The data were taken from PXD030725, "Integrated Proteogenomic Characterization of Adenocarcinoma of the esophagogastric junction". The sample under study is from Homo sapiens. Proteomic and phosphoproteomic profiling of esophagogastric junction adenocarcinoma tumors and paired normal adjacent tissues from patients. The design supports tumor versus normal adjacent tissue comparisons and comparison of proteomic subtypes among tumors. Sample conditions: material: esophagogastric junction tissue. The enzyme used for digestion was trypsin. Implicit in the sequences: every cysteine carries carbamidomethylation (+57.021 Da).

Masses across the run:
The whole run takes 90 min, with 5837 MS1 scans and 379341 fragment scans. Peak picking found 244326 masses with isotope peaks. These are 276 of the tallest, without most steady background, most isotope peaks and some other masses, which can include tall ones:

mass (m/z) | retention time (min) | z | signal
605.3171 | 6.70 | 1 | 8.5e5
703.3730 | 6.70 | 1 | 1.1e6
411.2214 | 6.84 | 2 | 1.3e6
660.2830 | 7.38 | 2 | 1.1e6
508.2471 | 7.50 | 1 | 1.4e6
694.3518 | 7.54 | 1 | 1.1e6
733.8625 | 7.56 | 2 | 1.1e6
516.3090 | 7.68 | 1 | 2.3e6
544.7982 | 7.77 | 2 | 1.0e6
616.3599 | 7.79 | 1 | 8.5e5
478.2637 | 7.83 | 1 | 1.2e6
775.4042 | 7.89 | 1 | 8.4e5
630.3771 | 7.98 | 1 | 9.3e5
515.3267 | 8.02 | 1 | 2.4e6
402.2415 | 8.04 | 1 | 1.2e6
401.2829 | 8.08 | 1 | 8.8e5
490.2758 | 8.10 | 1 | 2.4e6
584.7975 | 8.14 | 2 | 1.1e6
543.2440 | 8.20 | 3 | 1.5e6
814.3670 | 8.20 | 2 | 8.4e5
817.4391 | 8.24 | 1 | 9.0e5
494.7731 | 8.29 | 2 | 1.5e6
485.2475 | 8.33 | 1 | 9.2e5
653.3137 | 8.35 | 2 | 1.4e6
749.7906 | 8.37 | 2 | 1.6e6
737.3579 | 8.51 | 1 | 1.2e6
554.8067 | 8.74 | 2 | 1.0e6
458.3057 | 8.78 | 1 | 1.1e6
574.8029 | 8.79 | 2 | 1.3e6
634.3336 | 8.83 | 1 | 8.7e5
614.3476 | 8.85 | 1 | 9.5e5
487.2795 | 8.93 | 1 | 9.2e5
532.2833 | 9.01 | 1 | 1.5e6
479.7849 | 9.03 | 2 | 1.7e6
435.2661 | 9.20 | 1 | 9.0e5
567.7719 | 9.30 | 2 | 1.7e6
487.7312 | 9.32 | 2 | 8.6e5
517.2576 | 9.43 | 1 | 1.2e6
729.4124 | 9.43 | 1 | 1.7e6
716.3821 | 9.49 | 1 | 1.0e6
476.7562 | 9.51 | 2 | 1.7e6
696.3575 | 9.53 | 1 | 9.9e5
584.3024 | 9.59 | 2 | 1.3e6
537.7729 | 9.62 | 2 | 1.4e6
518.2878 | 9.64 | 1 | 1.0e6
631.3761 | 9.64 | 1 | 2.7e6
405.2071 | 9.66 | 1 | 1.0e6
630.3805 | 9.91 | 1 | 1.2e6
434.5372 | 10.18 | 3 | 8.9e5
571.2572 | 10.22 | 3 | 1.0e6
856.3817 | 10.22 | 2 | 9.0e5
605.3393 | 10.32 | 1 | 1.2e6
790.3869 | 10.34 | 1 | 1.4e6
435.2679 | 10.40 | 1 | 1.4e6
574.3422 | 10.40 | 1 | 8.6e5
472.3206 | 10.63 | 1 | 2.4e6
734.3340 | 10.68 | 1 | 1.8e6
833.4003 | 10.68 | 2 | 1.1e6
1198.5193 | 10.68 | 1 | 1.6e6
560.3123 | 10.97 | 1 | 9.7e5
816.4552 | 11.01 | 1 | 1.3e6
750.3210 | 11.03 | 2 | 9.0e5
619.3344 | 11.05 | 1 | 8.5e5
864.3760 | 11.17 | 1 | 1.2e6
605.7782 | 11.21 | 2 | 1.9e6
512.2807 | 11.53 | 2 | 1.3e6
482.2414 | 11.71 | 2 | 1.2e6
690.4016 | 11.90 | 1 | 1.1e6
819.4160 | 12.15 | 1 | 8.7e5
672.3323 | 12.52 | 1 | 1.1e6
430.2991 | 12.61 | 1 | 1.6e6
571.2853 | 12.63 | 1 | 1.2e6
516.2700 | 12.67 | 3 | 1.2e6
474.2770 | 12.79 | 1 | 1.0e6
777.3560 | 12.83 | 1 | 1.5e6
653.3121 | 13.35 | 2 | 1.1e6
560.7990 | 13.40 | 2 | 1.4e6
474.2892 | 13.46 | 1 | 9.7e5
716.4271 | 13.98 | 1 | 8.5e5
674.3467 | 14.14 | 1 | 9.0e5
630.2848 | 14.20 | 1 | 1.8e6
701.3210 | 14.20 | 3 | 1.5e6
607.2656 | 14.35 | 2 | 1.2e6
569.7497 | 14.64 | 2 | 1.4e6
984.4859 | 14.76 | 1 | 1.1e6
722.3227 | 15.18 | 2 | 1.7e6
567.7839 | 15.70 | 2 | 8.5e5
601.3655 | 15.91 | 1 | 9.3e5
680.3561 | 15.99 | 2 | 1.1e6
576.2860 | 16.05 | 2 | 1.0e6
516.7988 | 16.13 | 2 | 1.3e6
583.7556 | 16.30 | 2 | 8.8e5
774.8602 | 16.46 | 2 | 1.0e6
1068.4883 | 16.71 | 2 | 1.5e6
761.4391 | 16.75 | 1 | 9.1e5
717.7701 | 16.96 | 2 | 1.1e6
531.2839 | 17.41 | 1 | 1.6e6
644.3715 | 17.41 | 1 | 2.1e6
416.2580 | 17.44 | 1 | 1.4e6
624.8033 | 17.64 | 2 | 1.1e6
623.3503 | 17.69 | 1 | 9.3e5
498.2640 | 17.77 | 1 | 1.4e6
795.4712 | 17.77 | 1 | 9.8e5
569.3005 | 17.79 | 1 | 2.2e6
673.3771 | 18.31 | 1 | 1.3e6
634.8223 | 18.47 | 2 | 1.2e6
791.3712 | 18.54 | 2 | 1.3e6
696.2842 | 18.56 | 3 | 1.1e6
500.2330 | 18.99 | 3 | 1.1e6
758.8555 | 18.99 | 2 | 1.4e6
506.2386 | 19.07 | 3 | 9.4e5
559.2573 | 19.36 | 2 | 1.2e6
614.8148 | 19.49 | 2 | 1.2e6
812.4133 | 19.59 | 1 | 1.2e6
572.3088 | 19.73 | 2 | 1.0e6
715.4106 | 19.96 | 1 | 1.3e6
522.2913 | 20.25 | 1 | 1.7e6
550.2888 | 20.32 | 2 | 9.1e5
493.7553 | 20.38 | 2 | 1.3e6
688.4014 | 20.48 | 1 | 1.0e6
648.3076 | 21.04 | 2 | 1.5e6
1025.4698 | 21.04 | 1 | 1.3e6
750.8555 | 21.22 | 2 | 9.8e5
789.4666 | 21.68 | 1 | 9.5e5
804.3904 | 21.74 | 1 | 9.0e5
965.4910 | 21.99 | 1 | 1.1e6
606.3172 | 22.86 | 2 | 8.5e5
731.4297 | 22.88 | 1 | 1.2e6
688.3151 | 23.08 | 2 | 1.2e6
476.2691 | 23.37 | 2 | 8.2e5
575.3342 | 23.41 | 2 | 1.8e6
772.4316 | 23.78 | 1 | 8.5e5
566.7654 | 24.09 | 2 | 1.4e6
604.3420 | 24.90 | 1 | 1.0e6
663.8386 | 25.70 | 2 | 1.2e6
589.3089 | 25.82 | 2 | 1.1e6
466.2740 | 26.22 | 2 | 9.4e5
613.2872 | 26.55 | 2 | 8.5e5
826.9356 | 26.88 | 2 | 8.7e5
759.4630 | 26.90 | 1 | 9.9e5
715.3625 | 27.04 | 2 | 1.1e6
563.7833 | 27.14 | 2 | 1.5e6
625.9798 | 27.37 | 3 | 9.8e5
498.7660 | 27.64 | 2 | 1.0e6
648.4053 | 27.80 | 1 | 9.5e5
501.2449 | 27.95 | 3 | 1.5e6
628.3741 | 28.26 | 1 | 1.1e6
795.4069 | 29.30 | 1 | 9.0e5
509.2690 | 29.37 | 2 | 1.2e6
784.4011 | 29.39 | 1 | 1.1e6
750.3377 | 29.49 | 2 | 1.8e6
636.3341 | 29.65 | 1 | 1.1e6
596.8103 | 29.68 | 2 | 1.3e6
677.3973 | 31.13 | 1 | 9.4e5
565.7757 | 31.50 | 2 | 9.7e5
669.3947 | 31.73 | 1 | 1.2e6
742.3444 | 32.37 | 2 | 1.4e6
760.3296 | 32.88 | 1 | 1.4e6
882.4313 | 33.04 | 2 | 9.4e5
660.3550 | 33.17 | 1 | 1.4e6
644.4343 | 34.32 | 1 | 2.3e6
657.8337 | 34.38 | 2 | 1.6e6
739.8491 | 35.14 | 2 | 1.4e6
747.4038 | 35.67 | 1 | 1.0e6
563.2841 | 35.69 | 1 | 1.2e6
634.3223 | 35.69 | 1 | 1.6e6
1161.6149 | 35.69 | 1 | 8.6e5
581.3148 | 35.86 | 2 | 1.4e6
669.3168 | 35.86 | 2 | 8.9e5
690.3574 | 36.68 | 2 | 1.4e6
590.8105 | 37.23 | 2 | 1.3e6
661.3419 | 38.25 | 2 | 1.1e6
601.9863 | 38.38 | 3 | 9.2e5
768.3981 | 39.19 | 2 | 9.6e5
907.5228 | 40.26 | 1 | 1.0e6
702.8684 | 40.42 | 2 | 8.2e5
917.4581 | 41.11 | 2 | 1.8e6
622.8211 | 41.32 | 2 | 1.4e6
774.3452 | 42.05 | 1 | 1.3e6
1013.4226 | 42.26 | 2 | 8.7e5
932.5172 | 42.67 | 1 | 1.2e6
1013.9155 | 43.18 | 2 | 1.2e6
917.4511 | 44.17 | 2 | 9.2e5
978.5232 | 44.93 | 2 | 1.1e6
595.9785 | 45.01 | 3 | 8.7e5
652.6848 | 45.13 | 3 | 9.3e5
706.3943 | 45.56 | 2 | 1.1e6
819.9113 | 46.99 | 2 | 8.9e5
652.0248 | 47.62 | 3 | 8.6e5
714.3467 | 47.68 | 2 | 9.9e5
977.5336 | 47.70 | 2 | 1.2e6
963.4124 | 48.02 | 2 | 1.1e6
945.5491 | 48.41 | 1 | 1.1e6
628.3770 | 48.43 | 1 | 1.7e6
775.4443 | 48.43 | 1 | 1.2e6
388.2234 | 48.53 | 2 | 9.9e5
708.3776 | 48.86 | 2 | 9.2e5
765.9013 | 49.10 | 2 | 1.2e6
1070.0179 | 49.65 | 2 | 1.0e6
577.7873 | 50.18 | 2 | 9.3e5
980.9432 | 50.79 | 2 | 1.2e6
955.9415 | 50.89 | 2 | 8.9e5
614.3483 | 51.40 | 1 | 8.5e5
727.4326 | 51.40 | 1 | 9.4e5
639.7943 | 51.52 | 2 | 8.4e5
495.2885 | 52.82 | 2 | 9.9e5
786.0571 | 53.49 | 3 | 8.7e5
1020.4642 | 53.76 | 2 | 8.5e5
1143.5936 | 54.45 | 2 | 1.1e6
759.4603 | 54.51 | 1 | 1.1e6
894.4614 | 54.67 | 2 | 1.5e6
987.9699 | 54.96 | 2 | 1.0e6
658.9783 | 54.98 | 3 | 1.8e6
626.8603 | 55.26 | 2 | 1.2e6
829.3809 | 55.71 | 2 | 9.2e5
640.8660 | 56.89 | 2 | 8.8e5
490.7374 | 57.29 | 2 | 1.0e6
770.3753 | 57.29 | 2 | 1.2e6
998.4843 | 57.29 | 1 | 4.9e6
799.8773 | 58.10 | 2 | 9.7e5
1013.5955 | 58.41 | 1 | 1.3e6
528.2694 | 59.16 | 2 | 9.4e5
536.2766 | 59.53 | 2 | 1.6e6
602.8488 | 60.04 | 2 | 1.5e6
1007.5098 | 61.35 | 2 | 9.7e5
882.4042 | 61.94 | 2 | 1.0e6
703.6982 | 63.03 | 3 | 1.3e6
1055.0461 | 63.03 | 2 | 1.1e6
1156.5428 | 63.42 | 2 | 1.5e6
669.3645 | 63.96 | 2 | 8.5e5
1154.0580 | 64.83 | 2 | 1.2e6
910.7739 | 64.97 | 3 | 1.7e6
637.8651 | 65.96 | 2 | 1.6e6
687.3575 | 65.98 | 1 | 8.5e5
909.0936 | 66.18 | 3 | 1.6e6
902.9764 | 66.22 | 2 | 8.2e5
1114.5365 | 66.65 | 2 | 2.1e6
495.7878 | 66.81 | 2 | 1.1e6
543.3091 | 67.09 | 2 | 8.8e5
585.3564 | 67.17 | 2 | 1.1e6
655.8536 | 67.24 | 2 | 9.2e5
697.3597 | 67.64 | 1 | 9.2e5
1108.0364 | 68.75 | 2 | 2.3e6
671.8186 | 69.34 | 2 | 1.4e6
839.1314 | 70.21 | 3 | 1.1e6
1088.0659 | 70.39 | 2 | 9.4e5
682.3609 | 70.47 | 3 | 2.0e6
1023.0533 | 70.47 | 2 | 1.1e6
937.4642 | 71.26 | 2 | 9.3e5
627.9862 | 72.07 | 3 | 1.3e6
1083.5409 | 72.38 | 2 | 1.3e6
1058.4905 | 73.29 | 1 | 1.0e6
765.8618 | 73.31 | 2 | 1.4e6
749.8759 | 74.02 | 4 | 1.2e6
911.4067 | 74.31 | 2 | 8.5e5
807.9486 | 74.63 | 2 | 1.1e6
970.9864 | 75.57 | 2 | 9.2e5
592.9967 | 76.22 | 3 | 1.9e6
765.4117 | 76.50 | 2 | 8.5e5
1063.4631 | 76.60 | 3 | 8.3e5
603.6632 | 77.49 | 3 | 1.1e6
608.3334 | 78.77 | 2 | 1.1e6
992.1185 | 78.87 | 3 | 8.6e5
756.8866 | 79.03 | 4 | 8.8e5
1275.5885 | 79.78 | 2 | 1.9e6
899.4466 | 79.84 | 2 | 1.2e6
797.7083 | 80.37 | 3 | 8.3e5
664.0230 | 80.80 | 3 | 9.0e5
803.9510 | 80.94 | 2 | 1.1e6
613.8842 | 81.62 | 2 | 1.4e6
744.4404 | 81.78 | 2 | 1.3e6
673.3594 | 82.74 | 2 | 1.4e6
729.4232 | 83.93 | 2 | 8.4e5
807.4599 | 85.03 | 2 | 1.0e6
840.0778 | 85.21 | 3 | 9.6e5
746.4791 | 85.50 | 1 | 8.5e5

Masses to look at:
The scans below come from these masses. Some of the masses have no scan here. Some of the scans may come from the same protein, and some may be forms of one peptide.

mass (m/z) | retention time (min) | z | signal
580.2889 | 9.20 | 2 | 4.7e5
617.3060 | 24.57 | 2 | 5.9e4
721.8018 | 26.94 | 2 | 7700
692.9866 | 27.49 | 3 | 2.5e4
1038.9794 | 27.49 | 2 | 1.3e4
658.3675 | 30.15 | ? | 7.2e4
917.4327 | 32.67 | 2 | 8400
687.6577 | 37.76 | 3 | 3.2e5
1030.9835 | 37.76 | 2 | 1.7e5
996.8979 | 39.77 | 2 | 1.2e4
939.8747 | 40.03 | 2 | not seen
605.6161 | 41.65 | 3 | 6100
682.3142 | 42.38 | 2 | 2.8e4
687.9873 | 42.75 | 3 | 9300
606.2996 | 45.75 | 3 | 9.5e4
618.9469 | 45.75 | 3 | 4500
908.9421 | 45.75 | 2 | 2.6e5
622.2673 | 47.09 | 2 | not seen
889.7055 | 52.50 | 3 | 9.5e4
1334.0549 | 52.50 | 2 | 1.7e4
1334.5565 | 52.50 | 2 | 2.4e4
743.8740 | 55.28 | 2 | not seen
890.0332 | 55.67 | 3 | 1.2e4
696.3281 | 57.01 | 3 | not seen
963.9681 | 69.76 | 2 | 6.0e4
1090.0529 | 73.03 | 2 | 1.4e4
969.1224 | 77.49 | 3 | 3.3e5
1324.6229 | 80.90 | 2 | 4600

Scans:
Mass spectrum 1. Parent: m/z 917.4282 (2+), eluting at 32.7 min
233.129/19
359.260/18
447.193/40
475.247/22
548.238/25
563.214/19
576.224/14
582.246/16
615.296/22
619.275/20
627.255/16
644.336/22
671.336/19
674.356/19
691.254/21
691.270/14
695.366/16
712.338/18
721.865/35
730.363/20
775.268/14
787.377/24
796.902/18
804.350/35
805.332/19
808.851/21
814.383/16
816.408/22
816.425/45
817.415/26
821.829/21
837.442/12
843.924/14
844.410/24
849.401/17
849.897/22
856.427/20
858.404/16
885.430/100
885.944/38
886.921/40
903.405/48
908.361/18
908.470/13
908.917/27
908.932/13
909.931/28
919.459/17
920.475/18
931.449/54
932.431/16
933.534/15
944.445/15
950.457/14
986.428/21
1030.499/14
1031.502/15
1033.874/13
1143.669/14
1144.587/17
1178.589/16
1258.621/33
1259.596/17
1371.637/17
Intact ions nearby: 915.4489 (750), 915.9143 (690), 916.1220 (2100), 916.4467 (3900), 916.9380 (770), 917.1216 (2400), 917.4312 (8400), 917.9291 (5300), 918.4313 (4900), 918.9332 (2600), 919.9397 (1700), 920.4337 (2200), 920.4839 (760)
Explained peaks: 644.336 -> y5, 816.425 -> y7 +TA, 931.449 -> y8 +N(deam), 1030.499 -> y9 +V, 1258.621 -> y11 +DI, 787.377 -> y14++ +DAE, 843.924 -> y15++ +L, 447.193 -> b4, 576.224 -> b5 +E, 691.254 -> b6 +D, 804.350 -> b7 +I, 903.405 -> b8 +V, 233.129 -> a2, 548.238 -> a5, 885.430 -> prec-CH4SO++, 908.917 -> prec-NH3++, 1031.502 -> y9 isotope
Best hit: M(ox)LDAEDIVN(deam)TARPDEK [very low]

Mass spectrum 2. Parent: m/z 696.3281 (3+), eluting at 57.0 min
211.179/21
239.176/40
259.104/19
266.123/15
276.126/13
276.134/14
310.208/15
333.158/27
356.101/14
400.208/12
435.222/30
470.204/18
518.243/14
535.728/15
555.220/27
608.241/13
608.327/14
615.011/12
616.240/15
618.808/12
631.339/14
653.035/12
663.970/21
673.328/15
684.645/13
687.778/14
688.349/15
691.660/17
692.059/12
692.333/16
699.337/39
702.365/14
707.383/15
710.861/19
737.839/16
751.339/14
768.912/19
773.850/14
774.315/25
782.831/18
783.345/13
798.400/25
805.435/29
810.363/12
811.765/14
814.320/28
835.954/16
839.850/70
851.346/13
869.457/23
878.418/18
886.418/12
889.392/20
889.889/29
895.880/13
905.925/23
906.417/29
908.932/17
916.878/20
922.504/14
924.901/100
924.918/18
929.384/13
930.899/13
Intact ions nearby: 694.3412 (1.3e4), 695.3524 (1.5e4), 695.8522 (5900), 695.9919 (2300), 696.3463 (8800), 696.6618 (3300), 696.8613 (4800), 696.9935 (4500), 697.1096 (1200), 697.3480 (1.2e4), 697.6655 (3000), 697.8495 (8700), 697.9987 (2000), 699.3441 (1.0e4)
Explained peaks: 814.320 -> y6, 782.831 -> y12++, 839.850 -> y13++ +N, 889.392 -> y14++ +V, 924.901 -> y15++ +A, 239.176 -> b2 +(+26)-VL, 310.208 -> b3 +A, 906.417 -> b15++, 774.315 -> y12-NH3++, 211.179 -> a2, 889.889 -> y14++ isotope
Best hit: (+26)-VLAVNQENEHLMEDYEK [very low]

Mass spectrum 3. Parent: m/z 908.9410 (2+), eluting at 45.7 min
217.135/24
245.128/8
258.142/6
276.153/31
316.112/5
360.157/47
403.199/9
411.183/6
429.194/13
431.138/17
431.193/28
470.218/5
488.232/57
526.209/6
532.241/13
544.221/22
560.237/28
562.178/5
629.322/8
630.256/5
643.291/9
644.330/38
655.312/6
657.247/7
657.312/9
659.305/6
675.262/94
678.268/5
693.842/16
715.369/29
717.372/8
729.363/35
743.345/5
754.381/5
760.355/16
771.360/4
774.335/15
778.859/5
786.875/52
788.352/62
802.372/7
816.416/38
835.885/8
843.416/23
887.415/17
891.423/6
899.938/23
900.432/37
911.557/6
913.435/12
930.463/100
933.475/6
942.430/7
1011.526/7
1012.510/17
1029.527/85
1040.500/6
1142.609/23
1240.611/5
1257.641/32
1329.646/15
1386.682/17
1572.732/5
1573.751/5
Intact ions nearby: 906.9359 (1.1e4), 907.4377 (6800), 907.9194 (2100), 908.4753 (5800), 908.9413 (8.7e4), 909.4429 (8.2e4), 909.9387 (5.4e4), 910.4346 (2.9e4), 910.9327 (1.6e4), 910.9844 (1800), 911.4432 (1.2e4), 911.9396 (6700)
Explained peaks: 276.153 -> y2 +EK, 488.232 -> y4 +PD, 644.330 -> y5 +R, 715.369 -> y6 +A, 816.416 -> y7 +T, 930.463 -> y8 +N, 1029.527 -> y9 +V, 1142.609 -> y10 +I, 1257.641 -> y11 +D, 629.322 -> y11++, 1386.682 -> y12 +E, 693.842 -> y12++, 729.363 -> y13++ +A, 1572.732 -> y14 +D, 786.875 -> y14++, 843.416 -> y15++ +L, 245.128 -> b2 +ML, 360.157 -> b3 +D, 431.193 -> b4 +A, 560.237 -> b5 +E, 675.262 -> b6 +D, 788.352 -> b7 +I, 887.415 -> b8 +V, 1329.646 -> b12, 771.360 -> b14++ +PD, 835.885 -> b15++ +E, 258.142 -> y2-H2O, 470.218 -> y4-H2O, 913.435 -> y8-NH3, 1011.526 -> y9-H2O, 1012.510 -> y9-NH3, 1240.611 -> y11-NH3, 657.247 -> b6-H2O, 217.135 -> a2, 403.199 -> a4, 532.241 -> a5, 760.355 -> a7, 899.938 -> prec-H2O++, 900.432 -> prec-NH3++, 316.112 -> int DAE, 429.194 -> int LDAE, 431.138 -> int DAED
Best hit: MLDAEDIVNTARPDEK [high]

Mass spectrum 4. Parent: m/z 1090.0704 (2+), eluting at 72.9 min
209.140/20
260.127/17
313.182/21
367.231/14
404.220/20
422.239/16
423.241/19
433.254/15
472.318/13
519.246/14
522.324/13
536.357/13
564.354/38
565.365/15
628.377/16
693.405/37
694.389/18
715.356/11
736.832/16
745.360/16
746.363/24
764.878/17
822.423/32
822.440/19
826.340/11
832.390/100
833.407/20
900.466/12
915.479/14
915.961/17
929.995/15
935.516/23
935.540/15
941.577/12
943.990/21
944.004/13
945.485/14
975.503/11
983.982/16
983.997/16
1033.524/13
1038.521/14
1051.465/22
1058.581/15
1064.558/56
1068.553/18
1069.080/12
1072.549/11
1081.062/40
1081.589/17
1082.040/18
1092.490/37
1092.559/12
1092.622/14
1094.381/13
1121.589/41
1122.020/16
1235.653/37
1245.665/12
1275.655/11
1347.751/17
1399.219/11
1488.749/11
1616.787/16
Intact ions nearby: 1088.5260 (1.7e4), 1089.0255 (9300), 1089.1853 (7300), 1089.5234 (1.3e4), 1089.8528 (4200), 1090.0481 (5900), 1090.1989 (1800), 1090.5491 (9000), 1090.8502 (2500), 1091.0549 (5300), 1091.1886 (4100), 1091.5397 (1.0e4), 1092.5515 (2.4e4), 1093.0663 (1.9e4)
Explained peaks: 422.239 -> y3 +QFK, 745.360 -> y6 +AHD, 832.390 -> y7 +S, 945.485 -> y8 +I, 1058.581 -> y9 +L, 915.479 -> y16++, 983.997 -> y17++ +H, 1033.524 -> y18++ +V, 564.354 -> b5, 693.405 -> b6 +E, 822.440 -> b7 +E, 935.516 -> b8 +I, 1064.558 -> b9 +E, 1121.589 -> b10 +G, 1347.751 -> b12 +LI, 519.246 -> y4-H2O, 975.503 -> y17-NH3++, 433.254 -> b4-H2O, 536.357 -> a5, 1081.062 -> prec-H2O++
Best hit: IVHTIEEIEGLISAHDQFK [high]

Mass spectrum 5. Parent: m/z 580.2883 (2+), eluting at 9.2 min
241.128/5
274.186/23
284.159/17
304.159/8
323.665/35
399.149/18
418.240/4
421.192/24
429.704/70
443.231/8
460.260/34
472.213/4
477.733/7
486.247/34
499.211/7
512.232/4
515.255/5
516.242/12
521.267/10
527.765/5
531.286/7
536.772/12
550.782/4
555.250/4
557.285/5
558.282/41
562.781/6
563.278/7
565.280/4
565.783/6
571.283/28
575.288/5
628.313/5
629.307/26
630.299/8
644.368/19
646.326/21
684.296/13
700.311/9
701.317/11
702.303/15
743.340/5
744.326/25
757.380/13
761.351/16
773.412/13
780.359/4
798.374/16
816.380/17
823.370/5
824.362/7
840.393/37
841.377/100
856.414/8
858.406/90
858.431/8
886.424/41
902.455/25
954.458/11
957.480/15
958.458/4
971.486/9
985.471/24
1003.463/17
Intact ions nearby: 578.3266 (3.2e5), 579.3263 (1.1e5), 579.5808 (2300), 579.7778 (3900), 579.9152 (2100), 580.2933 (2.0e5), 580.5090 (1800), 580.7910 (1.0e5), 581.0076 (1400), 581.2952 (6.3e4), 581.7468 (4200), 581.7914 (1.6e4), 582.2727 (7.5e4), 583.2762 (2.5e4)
Explained peaks: 304.159 -> y2 +ER, 460.260 -> y3 +R, 575.288 -> y4 +D, 646.326 -> y5 +A, 323.665 -> y5++, 761.351 -> y6 +D, 858.406 -> y7 +P, 429.704 -> y7++, 971.486 -> y8 +L, 486.247 -> y8++, 536.772 -> y9++ +T, 700.311 -> b7, 856.414 -> b8 +R, 443.231 -> y3-NH3, 557.285 -> y4-H2O, 628.313 -> y5-H2O, 743.340 -> y6-H2O, 744.326 -> y6-NH3, 840.393 -> y7-H2O, 841.377 -> y7-NH3, 421.192 -> y7-NH3++, 954.458 -> y8-NH3, 477.733 -> y8-NH3++, 527.765 -> y9-H2O++, 284.159 -> b3-H2O, 571.283 -> prec-H2O++, 399.149 -> int PDAD, 472.213 -> int ADRE, 555.250 -> int PDADR, 684.296 -> int PDADRE
Best hit: STLPDADRER [high]

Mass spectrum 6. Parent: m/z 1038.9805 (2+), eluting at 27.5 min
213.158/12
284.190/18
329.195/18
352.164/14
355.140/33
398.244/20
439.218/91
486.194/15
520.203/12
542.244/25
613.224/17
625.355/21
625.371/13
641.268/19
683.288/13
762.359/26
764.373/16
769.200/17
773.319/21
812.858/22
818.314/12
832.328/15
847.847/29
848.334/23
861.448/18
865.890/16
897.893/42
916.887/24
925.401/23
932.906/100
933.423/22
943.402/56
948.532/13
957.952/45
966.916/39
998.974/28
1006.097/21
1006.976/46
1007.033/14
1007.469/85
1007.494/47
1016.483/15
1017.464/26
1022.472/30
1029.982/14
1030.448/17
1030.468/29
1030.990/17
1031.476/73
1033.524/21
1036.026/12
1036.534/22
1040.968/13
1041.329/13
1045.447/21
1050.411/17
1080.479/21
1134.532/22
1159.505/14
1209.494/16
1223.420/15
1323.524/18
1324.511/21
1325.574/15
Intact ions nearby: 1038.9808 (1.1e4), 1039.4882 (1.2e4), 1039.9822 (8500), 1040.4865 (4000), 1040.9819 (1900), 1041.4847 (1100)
Explained peaks: 439.218 -> y3 +YEK, 683.288 -> y5 +ED, 943.402 -> y7 +LM(ox), 1080.479 -> y8 +H, 1209.494 -> y9 +E, 847.847 -> y13++, 932.906 -> y15++ +AV, 213.158 -> b2 +VL, 625.371 -> b6, 1134.532 -> b10, 762.359 -> b13++ +LM(ox)E, 925.401 -> y7-H2O, 1006.976 -> prec-CH4SO++, 1029.982 -> prec-H2O++, 1030.468 -> prec-NH3++, 486.194 -> int NQEN, 1007.469 -> prec-CH4SO++ isotope
Best hit: VLAVNQENEHLM(ox)EDYEK [high]

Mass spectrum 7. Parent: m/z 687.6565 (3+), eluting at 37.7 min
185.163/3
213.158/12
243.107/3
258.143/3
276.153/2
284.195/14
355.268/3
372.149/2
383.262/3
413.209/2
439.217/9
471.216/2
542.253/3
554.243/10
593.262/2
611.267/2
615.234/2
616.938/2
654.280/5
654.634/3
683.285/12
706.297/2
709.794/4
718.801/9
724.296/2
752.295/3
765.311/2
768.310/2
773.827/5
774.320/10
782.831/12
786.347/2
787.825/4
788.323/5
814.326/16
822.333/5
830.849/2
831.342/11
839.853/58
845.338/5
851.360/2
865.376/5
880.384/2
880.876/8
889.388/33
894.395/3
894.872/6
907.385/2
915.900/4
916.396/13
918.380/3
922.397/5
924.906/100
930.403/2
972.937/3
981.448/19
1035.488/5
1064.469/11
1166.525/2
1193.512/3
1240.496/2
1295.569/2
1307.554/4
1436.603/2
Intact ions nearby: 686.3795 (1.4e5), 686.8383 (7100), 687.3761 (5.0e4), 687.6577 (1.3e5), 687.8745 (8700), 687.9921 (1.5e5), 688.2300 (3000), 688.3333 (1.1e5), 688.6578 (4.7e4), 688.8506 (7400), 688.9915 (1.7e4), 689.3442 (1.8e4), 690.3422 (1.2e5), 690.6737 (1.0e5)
Relative to scan 6, the neutral mass is about 16.00 Da lighter. Shared peaks include that scan's b2, y3 and y5. Moved by the same mass, divided by the ion's charge: scan 6's y8 to 1064.469, y9 to 1193.512, y13++ to 839.853, y15++ to 924.906.
Explained peaks: 276.153 -> y2 +EK, 439.217 -> y3 +Y, 554.243 -> y4 +D, 683.285 -> y5 +E, 814.326 -> y6 +M, 1064.469 -> y8 +HL, 1193.512 -> y9 +E, 1307.554 -> y10 +N, 654.280 -> y10++, 1436.603 -> y11 +E, 718.801 -> y11++, 782.831 -> y12++ +Q, 839.853 -> y13++ +N, 889.388 -> y14++ +V, 593.262 -> y14+++, 924.906 -> y15++ +A, 616.938 -> y15+++, 981.448 -> y16++ +L, 654.634 -> y16+++, 213.158 -> b2 +VL, 284.195 -> b3 +A, 383.262 -> b4 +V, 258.143 -> y2-H2O, 709.794 -> y11-H2O++, 773.827 -> y12-H2O++, 774.320 -> y12-NH3++, 830.849 -> y13-H2O++, 831.342 -> y13-NH3++, 880.384 -> y14-H2O++, 880.876 -> y14-NH3++, 915.900 -> y15-H2O++, 916.396 -> y15-NH3++, 972.937 -> y16-NH3++, 185.163 -> a2, 355.268 -> a4, 243.107 -> int NQ, 372.149 -> int NQE, 471.216 -> int VNQE
Best hit: VLAVNQENEHLMEDYEK [high]

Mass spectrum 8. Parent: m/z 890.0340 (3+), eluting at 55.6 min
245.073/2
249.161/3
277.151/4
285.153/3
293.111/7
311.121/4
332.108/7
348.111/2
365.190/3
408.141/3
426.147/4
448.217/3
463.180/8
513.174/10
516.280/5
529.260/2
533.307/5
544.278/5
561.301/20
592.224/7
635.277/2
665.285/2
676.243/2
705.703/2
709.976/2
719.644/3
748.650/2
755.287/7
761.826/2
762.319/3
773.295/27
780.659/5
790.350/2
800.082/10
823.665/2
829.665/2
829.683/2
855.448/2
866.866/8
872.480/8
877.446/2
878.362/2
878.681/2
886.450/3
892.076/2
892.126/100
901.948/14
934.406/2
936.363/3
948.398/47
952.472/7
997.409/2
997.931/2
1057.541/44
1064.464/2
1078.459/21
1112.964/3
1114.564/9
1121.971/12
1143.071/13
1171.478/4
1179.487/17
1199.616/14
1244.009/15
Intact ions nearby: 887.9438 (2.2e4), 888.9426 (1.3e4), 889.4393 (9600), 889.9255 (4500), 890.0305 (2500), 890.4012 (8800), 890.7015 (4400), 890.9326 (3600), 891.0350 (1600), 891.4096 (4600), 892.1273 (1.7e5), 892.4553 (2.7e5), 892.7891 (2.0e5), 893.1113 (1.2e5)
Explained peaks: 311.121 -> y2 +EY, 426.147 -> y3 +D, 513.174 -> y4 +S, 676.243 -> y5 +Y, 773.295 -> y6 +P, 936.363 -> y7 +Y, 365.190 -> b3 +NLH, 790.350 -> b6 +YFN(deam), 866.866 -> b15++, 948.398 -> b16++ +Y, 1078.459 -> b18++ +PY, 1121.971 -> b19++ +S, 1179.487 -> b20++ +D, 1244.009 -> b21++ +E, 293.111 -> y2-H2O, 408.141 -> y3-H2O, 755.287 -> y6-H2O, 1112.964 -> b19-H2O++, 332.108 -> int SDE, 463.180 -> int PYSD, 592.224 -> int PYSDE, 635.277 -> int PNYPY
Best hit: NLHYFN(deam)SDSFASHPNYPYSDEY [medium]; or N(deam)LHYFNSDSFASHPNYPYSDEY [very low]; or NLHYFNSDSFASHPN(deam)YPYSDEY [very low]

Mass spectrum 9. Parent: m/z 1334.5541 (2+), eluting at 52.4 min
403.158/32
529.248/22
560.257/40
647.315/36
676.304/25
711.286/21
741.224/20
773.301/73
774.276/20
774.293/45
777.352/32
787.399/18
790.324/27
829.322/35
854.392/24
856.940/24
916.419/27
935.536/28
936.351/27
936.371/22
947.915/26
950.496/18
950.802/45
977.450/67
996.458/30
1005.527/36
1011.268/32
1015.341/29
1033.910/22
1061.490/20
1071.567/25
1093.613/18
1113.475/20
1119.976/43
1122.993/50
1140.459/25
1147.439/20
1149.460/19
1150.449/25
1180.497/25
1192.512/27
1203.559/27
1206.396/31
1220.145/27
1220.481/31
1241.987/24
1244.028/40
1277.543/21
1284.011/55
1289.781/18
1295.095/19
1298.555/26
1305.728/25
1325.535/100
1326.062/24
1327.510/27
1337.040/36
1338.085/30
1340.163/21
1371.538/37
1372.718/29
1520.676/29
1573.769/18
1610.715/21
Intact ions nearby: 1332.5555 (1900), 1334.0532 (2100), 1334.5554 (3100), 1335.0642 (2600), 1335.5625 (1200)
Explained peaks: 773.301 -> y6, 936.371 -> y7 +Y, 1147.439 -> y9 +PN, 1371.538 -> y11 +SH, 1220.481 -> y20++, 1520.676 -> b13, 947.915 -> b16++ +PNY, 1325.535 -> prec-NH3++
Best hit: NLHYFNSDSFASHPNYPYSDEY via the M+1 peak [very low]; or N(deam)LHYFNSDSFASHPNYPYSDEY [very low]

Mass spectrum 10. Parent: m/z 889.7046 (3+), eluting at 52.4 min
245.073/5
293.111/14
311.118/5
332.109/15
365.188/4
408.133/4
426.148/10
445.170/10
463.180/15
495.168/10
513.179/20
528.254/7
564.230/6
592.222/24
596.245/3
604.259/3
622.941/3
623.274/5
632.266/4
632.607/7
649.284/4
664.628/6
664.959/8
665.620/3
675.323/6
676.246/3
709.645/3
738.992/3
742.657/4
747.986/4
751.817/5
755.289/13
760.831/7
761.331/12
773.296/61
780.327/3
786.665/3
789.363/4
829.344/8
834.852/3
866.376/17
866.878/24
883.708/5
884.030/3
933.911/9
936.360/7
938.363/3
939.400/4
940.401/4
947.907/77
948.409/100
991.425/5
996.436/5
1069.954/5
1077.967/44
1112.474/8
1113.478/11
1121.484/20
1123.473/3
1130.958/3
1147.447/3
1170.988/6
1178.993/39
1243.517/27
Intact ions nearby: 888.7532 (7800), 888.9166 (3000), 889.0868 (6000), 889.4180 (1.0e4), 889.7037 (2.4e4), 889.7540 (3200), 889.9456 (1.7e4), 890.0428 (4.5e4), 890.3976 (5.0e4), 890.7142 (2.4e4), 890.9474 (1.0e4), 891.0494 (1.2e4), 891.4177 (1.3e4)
Explained peaks: 311.118 -> y2 +EY, 426.148 -> y3 +D, 513.179 -> y4 +S, 676.246 -> y5 +Y, 773.296 -> y6 +P, 936.360 -> y7 +Y, 1147.447 -> y9 +PN, 365.188 -> b3 +NLH, 528.254 -> b4 +Y, 675.323 -> b5 +F, 789.363 -> b6 +N, 991.425 -> b8 +SD, 760.831 -> b13++, 866.376 -> b15++ +PN, 947.907 -> b16++ +Y, 996.436 -> b17++ +P, 1077.967 -> b18++ +Y, 1121.484 -> b19++ +S, 1178.993 -> b20++ +D, 1243.517 -> b21++ +E, 293.111 -> y2-H2O, 408.133 -> y3-H2O, 495.168 -> y4-H2O, 755.289 -> y6-H2O, 604.259 -> b10-H2O++, 751.817 -> b13-H2O++, 939.400 -> b16-NH3++, 1112.474 -> b19-H2O++, 883.708 -> prec-H2O+++, 884.030 -> prec-NH3+++, 332.109 -> int SDE, 463.180 -> int PYSD, 592.222 -> int PYSDE, 761.331 -> b13++ isotope, 866.878 -> b15++ isotope, 948.409 -> b16++ isotope
Best hit: NLHYFNSDSFASHPNYPYSDEY [high]

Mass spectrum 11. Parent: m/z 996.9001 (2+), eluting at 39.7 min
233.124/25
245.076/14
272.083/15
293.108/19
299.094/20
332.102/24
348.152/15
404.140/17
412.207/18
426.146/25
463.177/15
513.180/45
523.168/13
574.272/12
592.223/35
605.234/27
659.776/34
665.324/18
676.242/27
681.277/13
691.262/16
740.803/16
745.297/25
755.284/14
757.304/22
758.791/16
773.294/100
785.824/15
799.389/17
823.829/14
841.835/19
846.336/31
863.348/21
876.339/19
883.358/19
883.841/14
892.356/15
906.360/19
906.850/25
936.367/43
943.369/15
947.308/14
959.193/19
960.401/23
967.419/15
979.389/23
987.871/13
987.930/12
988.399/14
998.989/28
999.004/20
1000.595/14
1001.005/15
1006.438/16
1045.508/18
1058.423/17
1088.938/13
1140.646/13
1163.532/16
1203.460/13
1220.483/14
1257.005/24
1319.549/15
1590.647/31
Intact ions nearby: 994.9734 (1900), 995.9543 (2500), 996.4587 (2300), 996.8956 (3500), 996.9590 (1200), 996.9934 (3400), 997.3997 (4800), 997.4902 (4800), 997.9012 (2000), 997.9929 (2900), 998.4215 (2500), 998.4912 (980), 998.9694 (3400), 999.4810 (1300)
Relative to scan 10, this peptide measures about 674.31 Da lighter. The peaks in common include scan 10's y3, y4, y5, y6 and y7. Shifted by that mass, divided by the ion's charge: that scan's b18++ to 740.803 (b13++ here), b20++ to 841.835 (b15++ here), b21++ to 906.360 (b16++ here).
Explained peaks: 426.146 -> y3 +DEY, 513.180 -> y4 +S, 676.242 -> y5 +Y, 773.294 -> y6 +P, 936.367 -> y7 +Y, 404.140 -> b4, 846.336 -> b8, 943.369 -> b9 +P, 1220.483 -> b11 +NY, 740.803 -> b13++ +PY, 841.835 -> b15++ +SD, 906.360 -> b16++ +E, 293.108 -> y2-H2O, 755.284 -> y6-H2O, 299.094 -> b3-H2O, 691.262 -> b7-H2O, 1203.460 -> b11-NH3, 987.871 -> prec-H2O++, 988.399 -> prec-NH3++, 348.152 -> int PYS, 463.177 -> int PYSD, 592.223 -> int PYSDE
Best hit: NSDSFASHPNYPYSDEY [high]

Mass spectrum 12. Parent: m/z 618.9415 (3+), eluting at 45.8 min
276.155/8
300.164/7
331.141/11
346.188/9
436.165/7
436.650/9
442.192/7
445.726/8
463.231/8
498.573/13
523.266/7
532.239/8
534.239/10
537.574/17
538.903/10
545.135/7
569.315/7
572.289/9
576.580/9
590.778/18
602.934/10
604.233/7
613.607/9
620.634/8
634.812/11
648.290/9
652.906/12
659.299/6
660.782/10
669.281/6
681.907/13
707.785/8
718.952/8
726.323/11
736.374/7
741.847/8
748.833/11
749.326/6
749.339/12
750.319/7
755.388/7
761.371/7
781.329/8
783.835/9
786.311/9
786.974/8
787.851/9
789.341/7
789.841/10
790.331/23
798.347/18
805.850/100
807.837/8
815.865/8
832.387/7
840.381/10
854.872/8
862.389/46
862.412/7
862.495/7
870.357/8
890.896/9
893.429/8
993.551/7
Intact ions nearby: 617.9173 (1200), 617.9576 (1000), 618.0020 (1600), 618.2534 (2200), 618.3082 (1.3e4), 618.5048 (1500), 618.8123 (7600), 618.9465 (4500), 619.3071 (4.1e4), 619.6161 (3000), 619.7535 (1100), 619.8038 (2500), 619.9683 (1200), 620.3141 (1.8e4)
Explained peaks: 276.155 -> y2 +EK, 534.239 -> y9++, 590.778 -> y10++ +I, 648.290 -> y11++ +D, 805.850 -> y14++ +DAE, 862.389 -> y15++ +L, 790.331 -> b14++, 854.872 -> b15++ +E, 781.329 -> b14-H2O++
Best hit: MLDAEDIVNTARPDEK + a calcium ion in place of two protons (+37.947 Da) (site open) [low]

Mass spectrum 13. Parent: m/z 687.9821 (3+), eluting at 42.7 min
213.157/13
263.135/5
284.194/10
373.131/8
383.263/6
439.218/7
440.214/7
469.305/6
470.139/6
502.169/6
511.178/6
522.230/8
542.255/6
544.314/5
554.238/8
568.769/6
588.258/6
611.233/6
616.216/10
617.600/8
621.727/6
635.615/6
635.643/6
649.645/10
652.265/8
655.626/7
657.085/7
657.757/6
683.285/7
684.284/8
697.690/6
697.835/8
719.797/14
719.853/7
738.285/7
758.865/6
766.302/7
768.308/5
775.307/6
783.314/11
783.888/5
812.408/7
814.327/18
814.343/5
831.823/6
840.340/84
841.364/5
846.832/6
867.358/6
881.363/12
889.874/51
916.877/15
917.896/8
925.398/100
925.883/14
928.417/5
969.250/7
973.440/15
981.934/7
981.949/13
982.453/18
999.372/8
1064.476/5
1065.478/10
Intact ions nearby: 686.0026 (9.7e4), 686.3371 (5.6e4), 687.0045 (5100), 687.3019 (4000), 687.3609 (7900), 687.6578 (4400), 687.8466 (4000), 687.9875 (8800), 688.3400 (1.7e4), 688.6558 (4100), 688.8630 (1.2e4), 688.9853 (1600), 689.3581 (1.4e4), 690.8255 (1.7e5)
Compared with scan 7, the neutral mass is about 0.98 Da heavier. Recurring here: scan 7's b2, b3, b4, y3, y4, y5, y6 and y8. Shifted by that mass, divided by the ion's charge: scan 7's y12++ to 783.314, y13++ to 840.340, y14++ to 889.874, y15++ to 925.398, y16++ to 981.934.
Explained peaks: 439.218 -> y3 +YEK, 554.238 -> y4 +D, 683.285 -> y5 +E, 814.327 -> y6 +M, 1064.476 -> y8 +HL, 783.314 -> y12++, 840.340 -> y13++ +N, 889.874 -> y14++ +V, 925.398 -> y15++ +A, 981.934 -> y16++ +L, 213.157 -> b2 +VL, 284.194 -> b3 +A, 383.263 -> b4 +V, 588.258 -> y9-H2O++, 831.823 -> y13-NH3++, 881.363 -> y14-NH3++, 916.877 -> y15-NH3++, 973.440 -> y16-NH3++, 373.131 -> int QEN(deam), 511.178 -> int EN(deam)EH
Best hit: VLAVNQEN(deam)EHLMEDYEK [low]; or VLAVN(deam)QENEHLMEDYEK [very low]; or VLAVNQ(deam)ENEHLMEDYEK [very low]

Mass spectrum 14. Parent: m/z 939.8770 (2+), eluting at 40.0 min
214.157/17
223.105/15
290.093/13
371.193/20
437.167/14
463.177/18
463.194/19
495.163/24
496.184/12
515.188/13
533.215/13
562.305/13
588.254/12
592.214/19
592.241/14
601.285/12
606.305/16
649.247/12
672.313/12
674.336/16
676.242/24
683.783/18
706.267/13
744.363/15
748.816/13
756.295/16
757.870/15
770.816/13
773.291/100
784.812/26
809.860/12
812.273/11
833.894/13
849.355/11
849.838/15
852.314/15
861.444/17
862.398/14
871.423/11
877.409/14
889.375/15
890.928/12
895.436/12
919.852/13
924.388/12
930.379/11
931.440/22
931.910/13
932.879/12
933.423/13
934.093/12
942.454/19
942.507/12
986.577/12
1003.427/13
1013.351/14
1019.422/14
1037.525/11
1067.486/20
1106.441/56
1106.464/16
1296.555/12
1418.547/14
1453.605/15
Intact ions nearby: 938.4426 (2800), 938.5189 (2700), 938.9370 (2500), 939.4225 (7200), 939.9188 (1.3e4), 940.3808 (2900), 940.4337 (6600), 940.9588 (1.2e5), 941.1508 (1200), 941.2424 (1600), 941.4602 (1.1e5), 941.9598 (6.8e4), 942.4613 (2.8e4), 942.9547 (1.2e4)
Relative to scan 11, the neutral mass is about 114.05 Da lighter. Recurring here: scan 11's y5 and y6. Moved by the same mass, divided by the ion's charge: that scan's b4 to 290.093 (b3 here), b13++ to 683.783 (b12++ here), b15++ to 784.812 (b14++ here), b16++ to 849.355 (b15++ here).
Explained peaks: 676.242 -> y5, 773.291 -> y6 +P, 290.093 -> b3 +SDS, 437.167 -> b4 +F, 1106.464 -> b10, 683.783 -> b12++ +PY, 1453.605 -> b13 +S, 784.812 -> b14++ +D, 849.355 -> b15++ +E, 495.163 -> y4-H2O, 463.194 -> b9-H2O++, 463.177 -> int PYSD
Best hit: SDSFASHPNYPYSDEY [high]

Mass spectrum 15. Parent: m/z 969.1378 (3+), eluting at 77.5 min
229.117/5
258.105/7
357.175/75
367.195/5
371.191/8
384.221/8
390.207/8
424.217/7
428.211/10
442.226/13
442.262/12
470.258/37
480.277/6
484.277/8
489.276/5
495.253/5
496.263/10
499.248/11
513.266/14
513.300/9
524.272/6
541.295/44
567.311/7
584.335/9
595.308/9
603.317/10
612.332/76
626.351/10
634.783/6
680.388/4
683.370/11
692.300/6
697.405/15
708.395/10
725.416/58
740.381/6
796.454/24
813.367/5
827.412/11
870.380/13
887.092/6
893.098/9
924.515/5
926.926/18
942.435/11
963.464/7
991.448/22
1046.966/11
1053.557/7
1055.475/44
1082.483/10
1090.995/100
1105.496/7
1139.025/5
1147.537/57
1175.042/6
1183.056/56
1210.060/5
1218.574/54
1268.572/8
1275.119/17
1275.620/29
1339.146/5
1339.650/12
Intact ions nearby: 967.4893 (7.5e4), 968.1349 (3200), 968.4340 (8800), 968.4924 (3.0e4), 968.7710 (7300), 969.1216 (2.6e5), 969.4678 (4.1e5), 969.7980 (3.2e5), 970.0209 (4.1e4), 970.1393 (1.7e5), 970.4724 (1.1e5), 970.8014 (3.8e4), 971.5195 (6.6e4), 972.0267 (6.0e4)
Explained peaks: 390.207 -> y3 +NTR, 489.276 -> y4 +V, 603.317 -> y5 +N, 740.381 -> y6 +H, 827.412 -> y7 +S, 942.435 -> y8 +D, 1105.496 -> y9 +Y, 1268.572 -> y10 +Y, 634.783 -> y10++, 692.300 -> y11++ +D, 813.367 -> y13++ +EL, 870.380 -> y14++ +N, 926.926 -> y15++ +L, 991.448 -> y16++ +E, 1055.475 -> y17++ +Q, 1090.995 -> y18++ +A, 1147.537 -> y19++ +I, 1183.056 -> y20++ +A, 1218.574 -> y21++ +A, 1275.119 -> y22++ +I, 1339.146 -> y23++ +Q, 893.098 -> y23+++, 229.117 -> b2 +VE, 357.175 -> b3 +Q, 470.258 -> b4 +I, 541.295 -> b5 +A, 612.332 -> b6 +A, 725.416 -> b7 +I, 796.454 -> b8 +A, 924.515 -> b9 +Q, 1053.557 -> b10 +E, 1046.966 -> y17-NH3++, 1082.483 -> y18-NH3++, 1139.025 -> y19-NH3++, 1210.060 -> y21-NH3++, 524.272 -> b5-NH3, 595.308 -> b6-NH3, 708.395 -> b7-NH3, 442.262 -> a4, 513.300 -> a5, 963.464 -> prec-NH3+++, 371.191 -> int EQI, 384.221 -> int QIAA, 442.226 -> int EQIA, 1275.620 -> y22++ isotope, 1339.650 -> y23++ isotope
Best hit: VEQIAAIAQELNELDYYDSHNVNTR [high]

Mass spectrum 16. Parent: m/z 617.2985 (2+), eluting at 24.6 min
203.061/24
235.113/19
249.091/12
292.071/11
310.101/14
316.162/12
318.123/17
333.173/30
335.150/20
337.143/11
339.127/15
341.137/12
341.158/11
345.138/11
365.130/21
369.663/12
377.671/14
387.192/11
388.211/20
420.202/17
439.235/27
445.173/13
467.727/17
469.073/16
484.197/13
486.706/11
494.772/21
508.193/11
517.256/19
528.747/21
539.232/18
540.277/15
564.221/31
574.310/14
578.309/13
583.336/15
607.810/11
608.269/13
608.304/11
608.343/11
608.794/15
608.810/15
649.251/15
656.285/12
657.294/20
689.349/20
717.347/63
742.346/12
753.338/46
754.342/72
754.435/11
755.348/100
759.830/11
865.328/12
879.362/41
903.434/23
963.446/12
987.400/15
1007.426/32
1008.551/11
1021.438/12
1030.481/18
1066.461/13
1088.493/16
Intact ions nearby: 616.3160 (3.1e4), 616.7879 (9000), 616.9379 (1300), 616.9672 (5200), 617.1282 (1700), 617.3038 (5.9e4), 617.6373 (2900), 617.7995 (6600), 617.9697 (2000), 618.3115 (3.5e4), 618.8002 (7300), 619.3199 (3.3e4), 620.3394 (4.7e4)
Explained peaks: 333.173 -> y3 +EGK, 420.202 -> y4 +S, 517.256 -> y5 +P, 963.446 -> y9, 439.235 -> b4, 717.347 -> b6 +FM, 1030.481 -> b9 +PSE, 689.349 -> a6, 608.304 -> prec-H2O++, 608.794 -> prec-NH3++, 608.810 -> prec-H2O++ isotope
Best hit: NRPAFMPSEGK [high]

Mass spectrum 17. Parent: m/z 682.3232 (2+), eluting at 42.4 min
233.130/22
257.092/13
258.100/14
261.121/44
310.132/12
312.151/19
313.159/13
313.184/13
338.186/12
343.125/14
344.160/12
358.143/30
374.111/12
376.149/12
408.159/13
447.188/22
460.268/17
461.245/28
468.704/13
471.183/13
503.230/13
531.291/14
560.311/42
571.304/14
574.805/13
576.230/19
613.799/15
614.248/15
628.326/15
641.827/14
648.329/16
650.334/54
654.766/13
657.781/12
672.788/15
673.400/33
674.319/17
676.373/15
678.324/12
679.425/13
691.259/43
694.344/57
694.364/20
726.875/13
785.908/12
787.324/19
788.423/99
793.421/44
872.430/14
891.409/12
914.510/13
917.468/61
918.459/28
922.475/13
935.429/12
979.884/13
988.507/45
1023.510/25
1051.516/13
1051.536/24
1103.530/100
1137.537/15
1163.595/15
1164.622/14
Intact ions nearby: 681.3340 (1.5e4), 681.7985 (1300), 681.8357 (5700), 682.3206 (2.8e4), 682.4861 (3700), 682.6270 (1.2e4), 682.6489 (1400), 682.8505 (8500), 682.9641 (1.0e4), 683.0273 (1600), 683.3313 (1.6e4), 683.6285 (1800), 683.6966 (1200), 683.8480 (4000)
Explained peaks: 461.245 -> y4, 560.311 -> y5 +V, 673.400 -> y6 +I, 788.423 -> y7 +D, 917.468 -> y8 +E, 988.507 -> y9 +A, 1103.530 -> y10 +D, 376.149 -> b3 +M(ox)LD, 447.188 -> b4 +A, 576.230 -> b5 +E, 691.259 -> b6 +D, 358.143 -> b3-H2O, 233.130 -> a2, 650.334 -> prec-CH4SO++
Best hit: M(ox)LDAEDIVNTAR [high]

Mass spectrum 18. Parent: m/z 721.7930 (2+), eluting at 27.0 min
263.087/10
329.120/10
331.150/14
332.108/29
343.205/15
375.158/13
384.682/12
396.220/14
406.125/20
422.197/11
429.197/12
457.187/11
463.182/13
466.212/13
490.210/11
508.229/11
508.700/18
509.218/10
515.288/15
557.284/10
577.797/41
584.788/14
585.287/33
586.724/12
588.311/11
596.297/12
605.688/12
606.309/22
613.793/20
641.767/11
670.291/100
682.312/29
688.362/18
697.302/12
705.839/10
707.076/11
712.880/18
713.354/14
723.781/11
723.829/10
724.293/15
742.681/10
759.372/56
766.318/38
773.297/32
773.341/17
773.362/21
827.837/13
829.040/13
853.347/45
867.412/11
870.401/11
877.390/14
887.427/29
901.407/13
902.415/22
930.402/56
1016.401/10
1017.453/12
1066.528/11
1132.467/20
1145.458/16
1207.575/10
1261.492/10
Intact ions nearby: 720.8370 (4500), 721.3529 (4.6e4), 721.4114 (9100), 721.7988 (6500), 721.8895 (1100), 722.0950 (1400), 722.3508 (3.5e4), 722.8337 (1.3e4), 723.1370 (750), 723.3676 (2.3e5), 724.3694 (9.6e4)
Compared with scan 14, this peptide measures about 436.17 Da lighter. Shared peaks include that scan's y6. Moved by the same mass: that scan's b10 to 670.291 (b6 here), b13 to 1017.453 (b9 here).
Explained peaks: 773.297 -> y6, 670.291 -> b6, 930.402 -> b8 +PY, 1017.453 -> b9 +S, 509.218 -> b9++, 1132.467 -> b10 +D, 1261.492 -> b11 +E, 490.210 -> b5-NH3, 457.187 -> b8-NH3++, 902.415 -> a8, 332.108 -> int SDE, 463.182 -> int PYSD
Best hit: ASHPNYPYSDEY [medium]

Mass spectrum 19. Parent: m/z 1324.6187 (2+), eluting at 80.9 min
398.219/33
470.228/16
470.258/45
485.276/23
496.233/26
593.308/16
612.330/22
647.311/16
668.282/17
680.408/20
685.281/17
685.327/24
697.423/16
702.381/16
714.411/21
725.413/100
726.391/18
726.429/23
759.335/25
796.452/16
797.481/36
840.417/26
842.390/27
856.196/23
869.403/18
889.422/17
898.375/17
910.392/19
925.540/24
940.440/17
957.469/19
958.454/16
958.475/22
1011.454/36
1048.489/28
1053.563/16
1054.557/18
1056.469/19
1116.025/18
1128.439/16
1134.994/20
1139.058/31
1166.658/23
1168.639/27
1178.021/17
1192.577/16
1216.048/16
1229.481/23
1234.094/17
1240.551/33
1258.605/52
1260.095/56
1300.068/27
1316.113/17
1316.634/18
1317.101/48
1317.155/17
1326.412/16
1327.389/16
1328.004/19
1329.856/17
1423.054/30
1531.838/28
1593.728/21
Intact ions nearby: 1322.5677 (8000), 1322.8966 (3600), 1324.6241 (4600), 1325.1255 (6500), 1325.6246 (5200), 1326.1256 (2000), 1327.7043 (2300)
Relative to scan 15, the neutral mass is about 257.17 Da lighter. Shared peaks include that scan's b4, b6, b7, b8 and b10. Moved by the same mass: that scan's y8 to 685.281 (y6 here).
Explained peaks: 685.281 -> y6, 470.258 -> b4, 612.330 -> b6 +AA, 725.413 -> b7 +I, 796.452 -> b8 +A, 1053.563 -> b10 +QE, 1166.658 -> b11 +L, 1258.605 -> b22++, 697.423 -> a7, 1316.113 -> prec-NH3++
Best hit: VEQIAAIAQELNELDYYDSHNVN [low]

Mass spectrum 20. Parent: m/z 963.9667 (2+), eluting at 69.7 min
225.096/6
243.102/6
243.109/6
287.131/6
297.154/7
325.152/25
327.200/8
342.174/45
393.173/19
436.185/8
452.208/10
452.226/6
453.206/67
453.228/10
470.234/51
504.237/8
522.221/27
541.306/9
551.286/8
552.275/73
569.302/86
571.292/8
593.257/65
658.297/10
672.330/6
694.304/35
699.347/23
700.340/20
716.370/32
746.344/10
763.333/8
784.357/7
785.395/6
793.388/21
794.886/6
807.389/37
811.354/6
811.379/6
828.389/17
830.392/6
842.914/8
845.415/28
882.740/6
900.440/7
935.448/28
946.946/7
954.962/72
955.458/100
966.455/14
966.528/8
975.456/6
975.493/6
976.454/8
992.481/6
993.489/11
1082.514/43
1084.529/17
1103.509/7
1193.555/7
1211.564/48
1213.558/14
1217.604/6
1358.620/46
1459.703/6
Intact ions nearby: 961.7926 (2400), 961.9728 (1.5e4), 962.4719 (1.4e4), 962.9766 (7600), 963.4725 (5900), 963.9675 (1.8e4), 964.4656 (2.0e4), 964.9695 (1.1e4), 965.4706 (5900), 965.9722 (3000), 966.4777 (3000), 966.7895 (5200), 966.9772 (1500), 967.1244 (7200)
Explained peaks: 522.221 -> y4, 593.257 -> y5 +A, 694.304 -> y6 +T, 807.389 -> y7 +L, 935.448 -> y8 +Q, 1082.514 -> y9 +F, 1211.564 -> y10 +E, 1358.620 -> y11 +F, 842.914 -> y14++ +VQV, 243.109 -> b2 +QN, 342.174 -> b3 +V, 470.234 -> b4 +Q, 569.302 -> b5 +V, 716.370 -> b6 +F, 845.415 -> b7 +E, 992.481 -> b8 +F, 1193.555 -> y10-H2O, 225.096 -> b2-H2O, 325.152 -> b3-NH3, 452.226 -> b4-H2O, 453.206 -> b4-NH3, 551.286 -> b5-H2O, 552.275 -> b5-NH3, 699.347 -> b6-NH3, 828.389 -> b7-NH3, 975.456 -> b8-NH3, 1103.509 -> b9-NH3, 541.306 -> a5, 954.962 -> prec-H2O++, 955.458 -> prec-NH3++, 327.200 -> int VQV
Best hit: QNVQVFEFQLTAEDMK [high]

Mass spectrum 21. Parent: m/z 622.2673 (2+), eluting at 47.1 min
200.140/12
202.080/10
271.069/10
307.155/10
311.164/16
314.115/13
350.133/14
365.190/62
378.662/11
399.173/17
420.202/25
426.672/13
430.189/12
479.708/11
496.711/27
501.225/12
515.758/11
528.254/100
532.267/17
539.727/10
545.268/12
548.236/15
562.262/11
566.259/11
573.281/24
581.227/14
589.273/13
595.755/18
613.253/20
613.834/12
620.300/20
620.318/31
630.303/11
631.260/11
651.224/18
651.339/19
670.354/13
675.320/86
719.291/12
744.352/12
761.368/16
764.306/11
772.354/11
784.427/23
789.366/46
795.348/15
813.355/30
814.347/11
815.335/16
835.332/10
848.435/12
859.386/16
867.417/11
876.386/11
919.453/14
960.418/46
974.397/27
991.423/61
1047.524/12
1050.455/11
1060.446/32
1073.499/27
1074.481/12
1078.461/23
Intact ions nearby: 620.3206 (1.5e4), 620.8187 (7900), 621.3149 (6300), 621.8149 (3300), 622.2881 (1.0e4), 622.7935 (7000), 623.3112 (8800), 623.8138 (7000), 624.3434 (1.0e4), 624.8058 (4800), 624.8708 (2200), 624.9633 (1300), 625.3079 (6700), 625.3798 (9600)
Compared with scan 10, the neutral mass is about 1423.57 Da lighter. The peaks in common include scan 10's b3, b4, b5, b6 and b8.
Explained peaks: 365.190 -> b3 +NLH, 528.254 -> b4 +Y, 675.320 -> b5 +F, 789.366 -> b6 +N, 876.386 -> b7 +S, 991.423 -> b8 +D, 1078.461 -> b9 +S, 539.727 -> b9++, 350.133 -> y3-H2O, 430.189 -> b7-NH3++, 974.397 -> b8-NH3, 1060.446 -> b9-H2O, 200.140 -> a2, 761.368 -> a6, 1050.455 -> a9, 613.253 -> prec-H2O++, 202.080 -> int NS
Best hit: NLHYFNSDSF [high]

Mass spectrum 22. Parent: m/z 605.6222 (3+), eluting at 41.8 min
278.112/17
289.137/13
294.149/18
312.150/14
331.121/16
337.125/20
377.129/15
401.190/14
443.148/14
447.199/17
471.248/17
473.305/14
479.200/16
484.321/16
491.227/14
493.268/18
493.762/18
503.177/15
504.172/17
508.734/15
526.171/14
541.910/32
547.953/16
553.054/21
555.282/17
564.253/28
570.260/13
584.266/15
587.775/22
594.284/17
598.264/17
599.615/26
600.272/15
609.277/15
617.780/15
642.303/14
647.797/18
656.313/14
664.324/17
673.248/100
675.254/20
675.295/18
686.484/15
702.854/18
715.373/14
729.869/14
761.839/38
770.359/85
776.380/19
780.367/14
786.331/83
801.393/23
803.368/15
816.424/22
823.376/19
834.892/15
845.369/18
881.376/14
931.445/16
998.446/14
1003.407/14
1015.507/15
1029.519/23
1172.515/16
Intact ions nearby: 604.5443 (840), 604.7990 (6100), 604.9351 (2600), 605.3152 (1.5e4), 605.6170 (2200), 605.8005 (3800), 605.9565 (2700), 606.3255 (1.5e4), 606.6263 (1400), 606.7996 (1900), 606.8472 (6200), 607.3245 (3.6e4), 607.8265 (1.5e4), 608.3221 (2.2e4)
Explained peaks: 715.373 -> y6, 816.424 -> y7 +T, 1029.519 -> y9 +VN, 447.199 -> b4, 673.248 -> b6 +ED(-h2o), 786.331 -> b7 +I, 664.324 -> b12++, 770.359 -> b14++ +PD, 834.892 -> b15++ +E, 761.839 -> b14-NH3++, 599.615 -> prec-H2O+++
Best hit: M(ox)LDAED(-h2o)IVNTARPDEK [low]; or M(ox)LD(-h2o)AEDIVNTARPDEK [very low]; or M(ox)LDAE(-h2o)DIVNTARPDEK [very low]

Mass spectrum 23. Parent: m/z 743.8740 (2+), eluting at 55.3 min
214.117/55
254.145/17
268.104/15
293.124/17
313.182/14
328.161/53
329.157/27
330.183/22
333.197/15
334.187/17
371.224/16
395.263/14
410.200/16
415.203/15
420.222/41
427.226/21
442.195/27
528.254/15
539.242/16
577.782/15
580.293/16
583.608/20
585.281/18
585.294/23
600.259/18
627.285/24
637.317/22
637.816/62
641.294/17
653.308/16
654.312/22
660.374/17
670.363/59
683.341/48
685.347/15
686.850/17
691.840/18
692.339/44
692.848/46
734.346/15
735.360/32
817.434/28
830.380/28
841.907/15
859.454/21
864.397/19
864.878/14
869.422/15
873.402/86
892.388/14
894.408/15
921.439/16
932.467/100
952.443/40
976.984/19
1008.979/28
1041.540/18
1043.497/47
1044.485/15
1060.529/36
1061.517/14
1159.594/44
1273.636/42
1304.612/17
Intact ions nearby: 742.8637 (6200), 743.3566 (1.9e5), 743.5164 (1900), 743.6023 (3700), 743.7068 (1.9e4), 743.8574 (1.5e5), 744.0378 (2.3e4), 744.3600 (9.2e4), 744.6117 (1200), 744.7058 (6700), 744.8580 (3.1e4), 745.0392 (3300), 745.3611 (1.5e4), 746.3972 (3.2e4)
Explained peaks: 333.197 -> y2 +WK, 420.222 -> y3 +S, 670.363 -> y5 +HI, 817.434 -> y6 +F, 932.467 -> y7 +N(deam), 1060.529 -> y8 +Q, 1159.594 -> y9 +V, 580.293 -> y9++, 1273.636 -> y10 +N, 637.317 -> y10++, 686.850 -> y11++ +V, 214.117 -> b2 +NV, 328.161 -> b3 +N, 427.226 -> b4 +V, 577.782 -> b10++, 1043.497 -> y8-NH3, 410.200 -> b4-NH3, 735.360 -> prec-NH3++
Best hit: NVNVQN(deam)FHISWK [high]

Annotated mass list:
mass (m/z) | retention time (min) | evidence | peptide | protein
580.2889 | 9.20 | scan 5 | STLPDADRER | ACTN4
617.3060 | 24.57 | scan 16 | NRPAFMPSEGK | ACTN4 (or a close relative)
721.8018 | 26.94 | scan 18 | ASHPNYPYSDEY (uncertain) | AKR1C3, if the peptide is right
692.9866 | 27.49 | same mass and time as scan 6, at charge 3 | VLAVNQENEHLM(ox)EDYEK | ACTN4
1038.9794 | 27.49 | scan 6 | VLAVNQENEHLM(ox)EDYEK | ACTN4
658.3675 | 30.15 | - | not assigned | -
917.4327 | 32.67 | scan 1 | M(ox)LDAEDIVN(deam)TARPDEK (only a guess) | ACTN4, if the peptide is right
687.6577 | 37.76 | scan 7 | VLAVNQENEHLMEDYEK | ACTN4
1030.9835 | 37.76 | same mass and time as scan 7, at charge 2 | VLAVNQENEHLMEDYEK | ACTN4
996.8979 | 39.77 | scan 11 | NSDSFASHPNYPYSDEY | AKR1C3
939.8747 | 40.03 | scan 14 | SDSFASHPNYPYSDEY | AKR1C3
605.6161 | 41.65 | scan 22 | M(ox)LDAED(-h2o)IVNTARPDEK (site uncertain) | ACTN4
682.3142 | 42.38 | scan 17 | M(ox)LDAEDIVNTAR | ACTN4
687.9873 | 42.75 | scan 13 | VLAVNQEN(deam)EHLMEDYEK (site uncertain) | ACTN4
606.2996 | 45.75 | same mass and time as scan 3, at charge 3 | MLDAEDIVNTARPDEK | ACTN4
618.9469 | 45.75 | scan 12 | MLDAEDIVNTARPDEK + a calcium ion in place of two protons (+37.947 Da) (site open) (only a guess) | ACTN4, if the peptide is right
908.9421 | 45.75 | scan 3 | MLDAEDIVNTARPDEK | ACTN4
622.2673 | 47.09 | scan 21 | NLHYFNSDSF | AKR1C3
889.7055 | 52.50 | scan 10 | NLHYFNSDSFASHPNYPYSDEY | AKR1C3
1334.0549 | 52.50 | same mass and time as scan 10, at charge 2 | NLHYFNSDSFASHPNYPYSDEY | AKR1C3
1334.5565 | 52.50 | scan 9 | NLHYFNSDSFASHPNYPYSDEY via the M+1 peak (only a guess) | AKR1C3, if the peptide is right
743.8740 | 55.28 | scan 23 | NVNVQN(deam)FHISWK | ACTN4
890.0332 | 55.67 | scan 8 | NLHYFN(deam)SDSFASHPNYPYSDEY (site uncertain) | AKR1C3
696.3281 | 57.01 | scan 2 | (+26)-VLAVNQENEHLMEDYEK (only a guess) | ACTN4, if the peptide is right
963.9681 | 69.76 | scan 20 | QNVQVFEFQLTAEDMK | AKR1C3
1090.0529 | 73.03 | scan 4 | IVHTIEEIEGLISAHDQFK | ACTN4
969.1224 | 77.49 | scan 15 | VEQIAAIAQELNELDYYDSHNVNTR | ACTN4
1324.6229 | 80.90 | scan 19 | VEQIAAIAQELNELDYYDSHNVN (uncertain) | ACTN4, if the peptide is right

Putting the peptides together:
- Scans 3, 4, 5, 6, 7, 13, 15, 16, 17, 22 and 23: 8 peptides of Alpha-actinin-4 (ACTN4, O43707). These scans cover residues 182-193, 240-255, 284-300, 368-378, 470-494 and 556-584 of its 911 residues. 1 of the peptides could also come from a close relative. Scans 1, 2, 12 and 19 may belong here too.
- Scans 8, 10, 11, 14, 20 and 21: 5 peptides of Aldo-keto reductase family 1 member C3 (AKR1C3, P42330). These scans cover residues 279-294 and 302-323 of its 323 residues. Scans 9 and 18 may belong here too.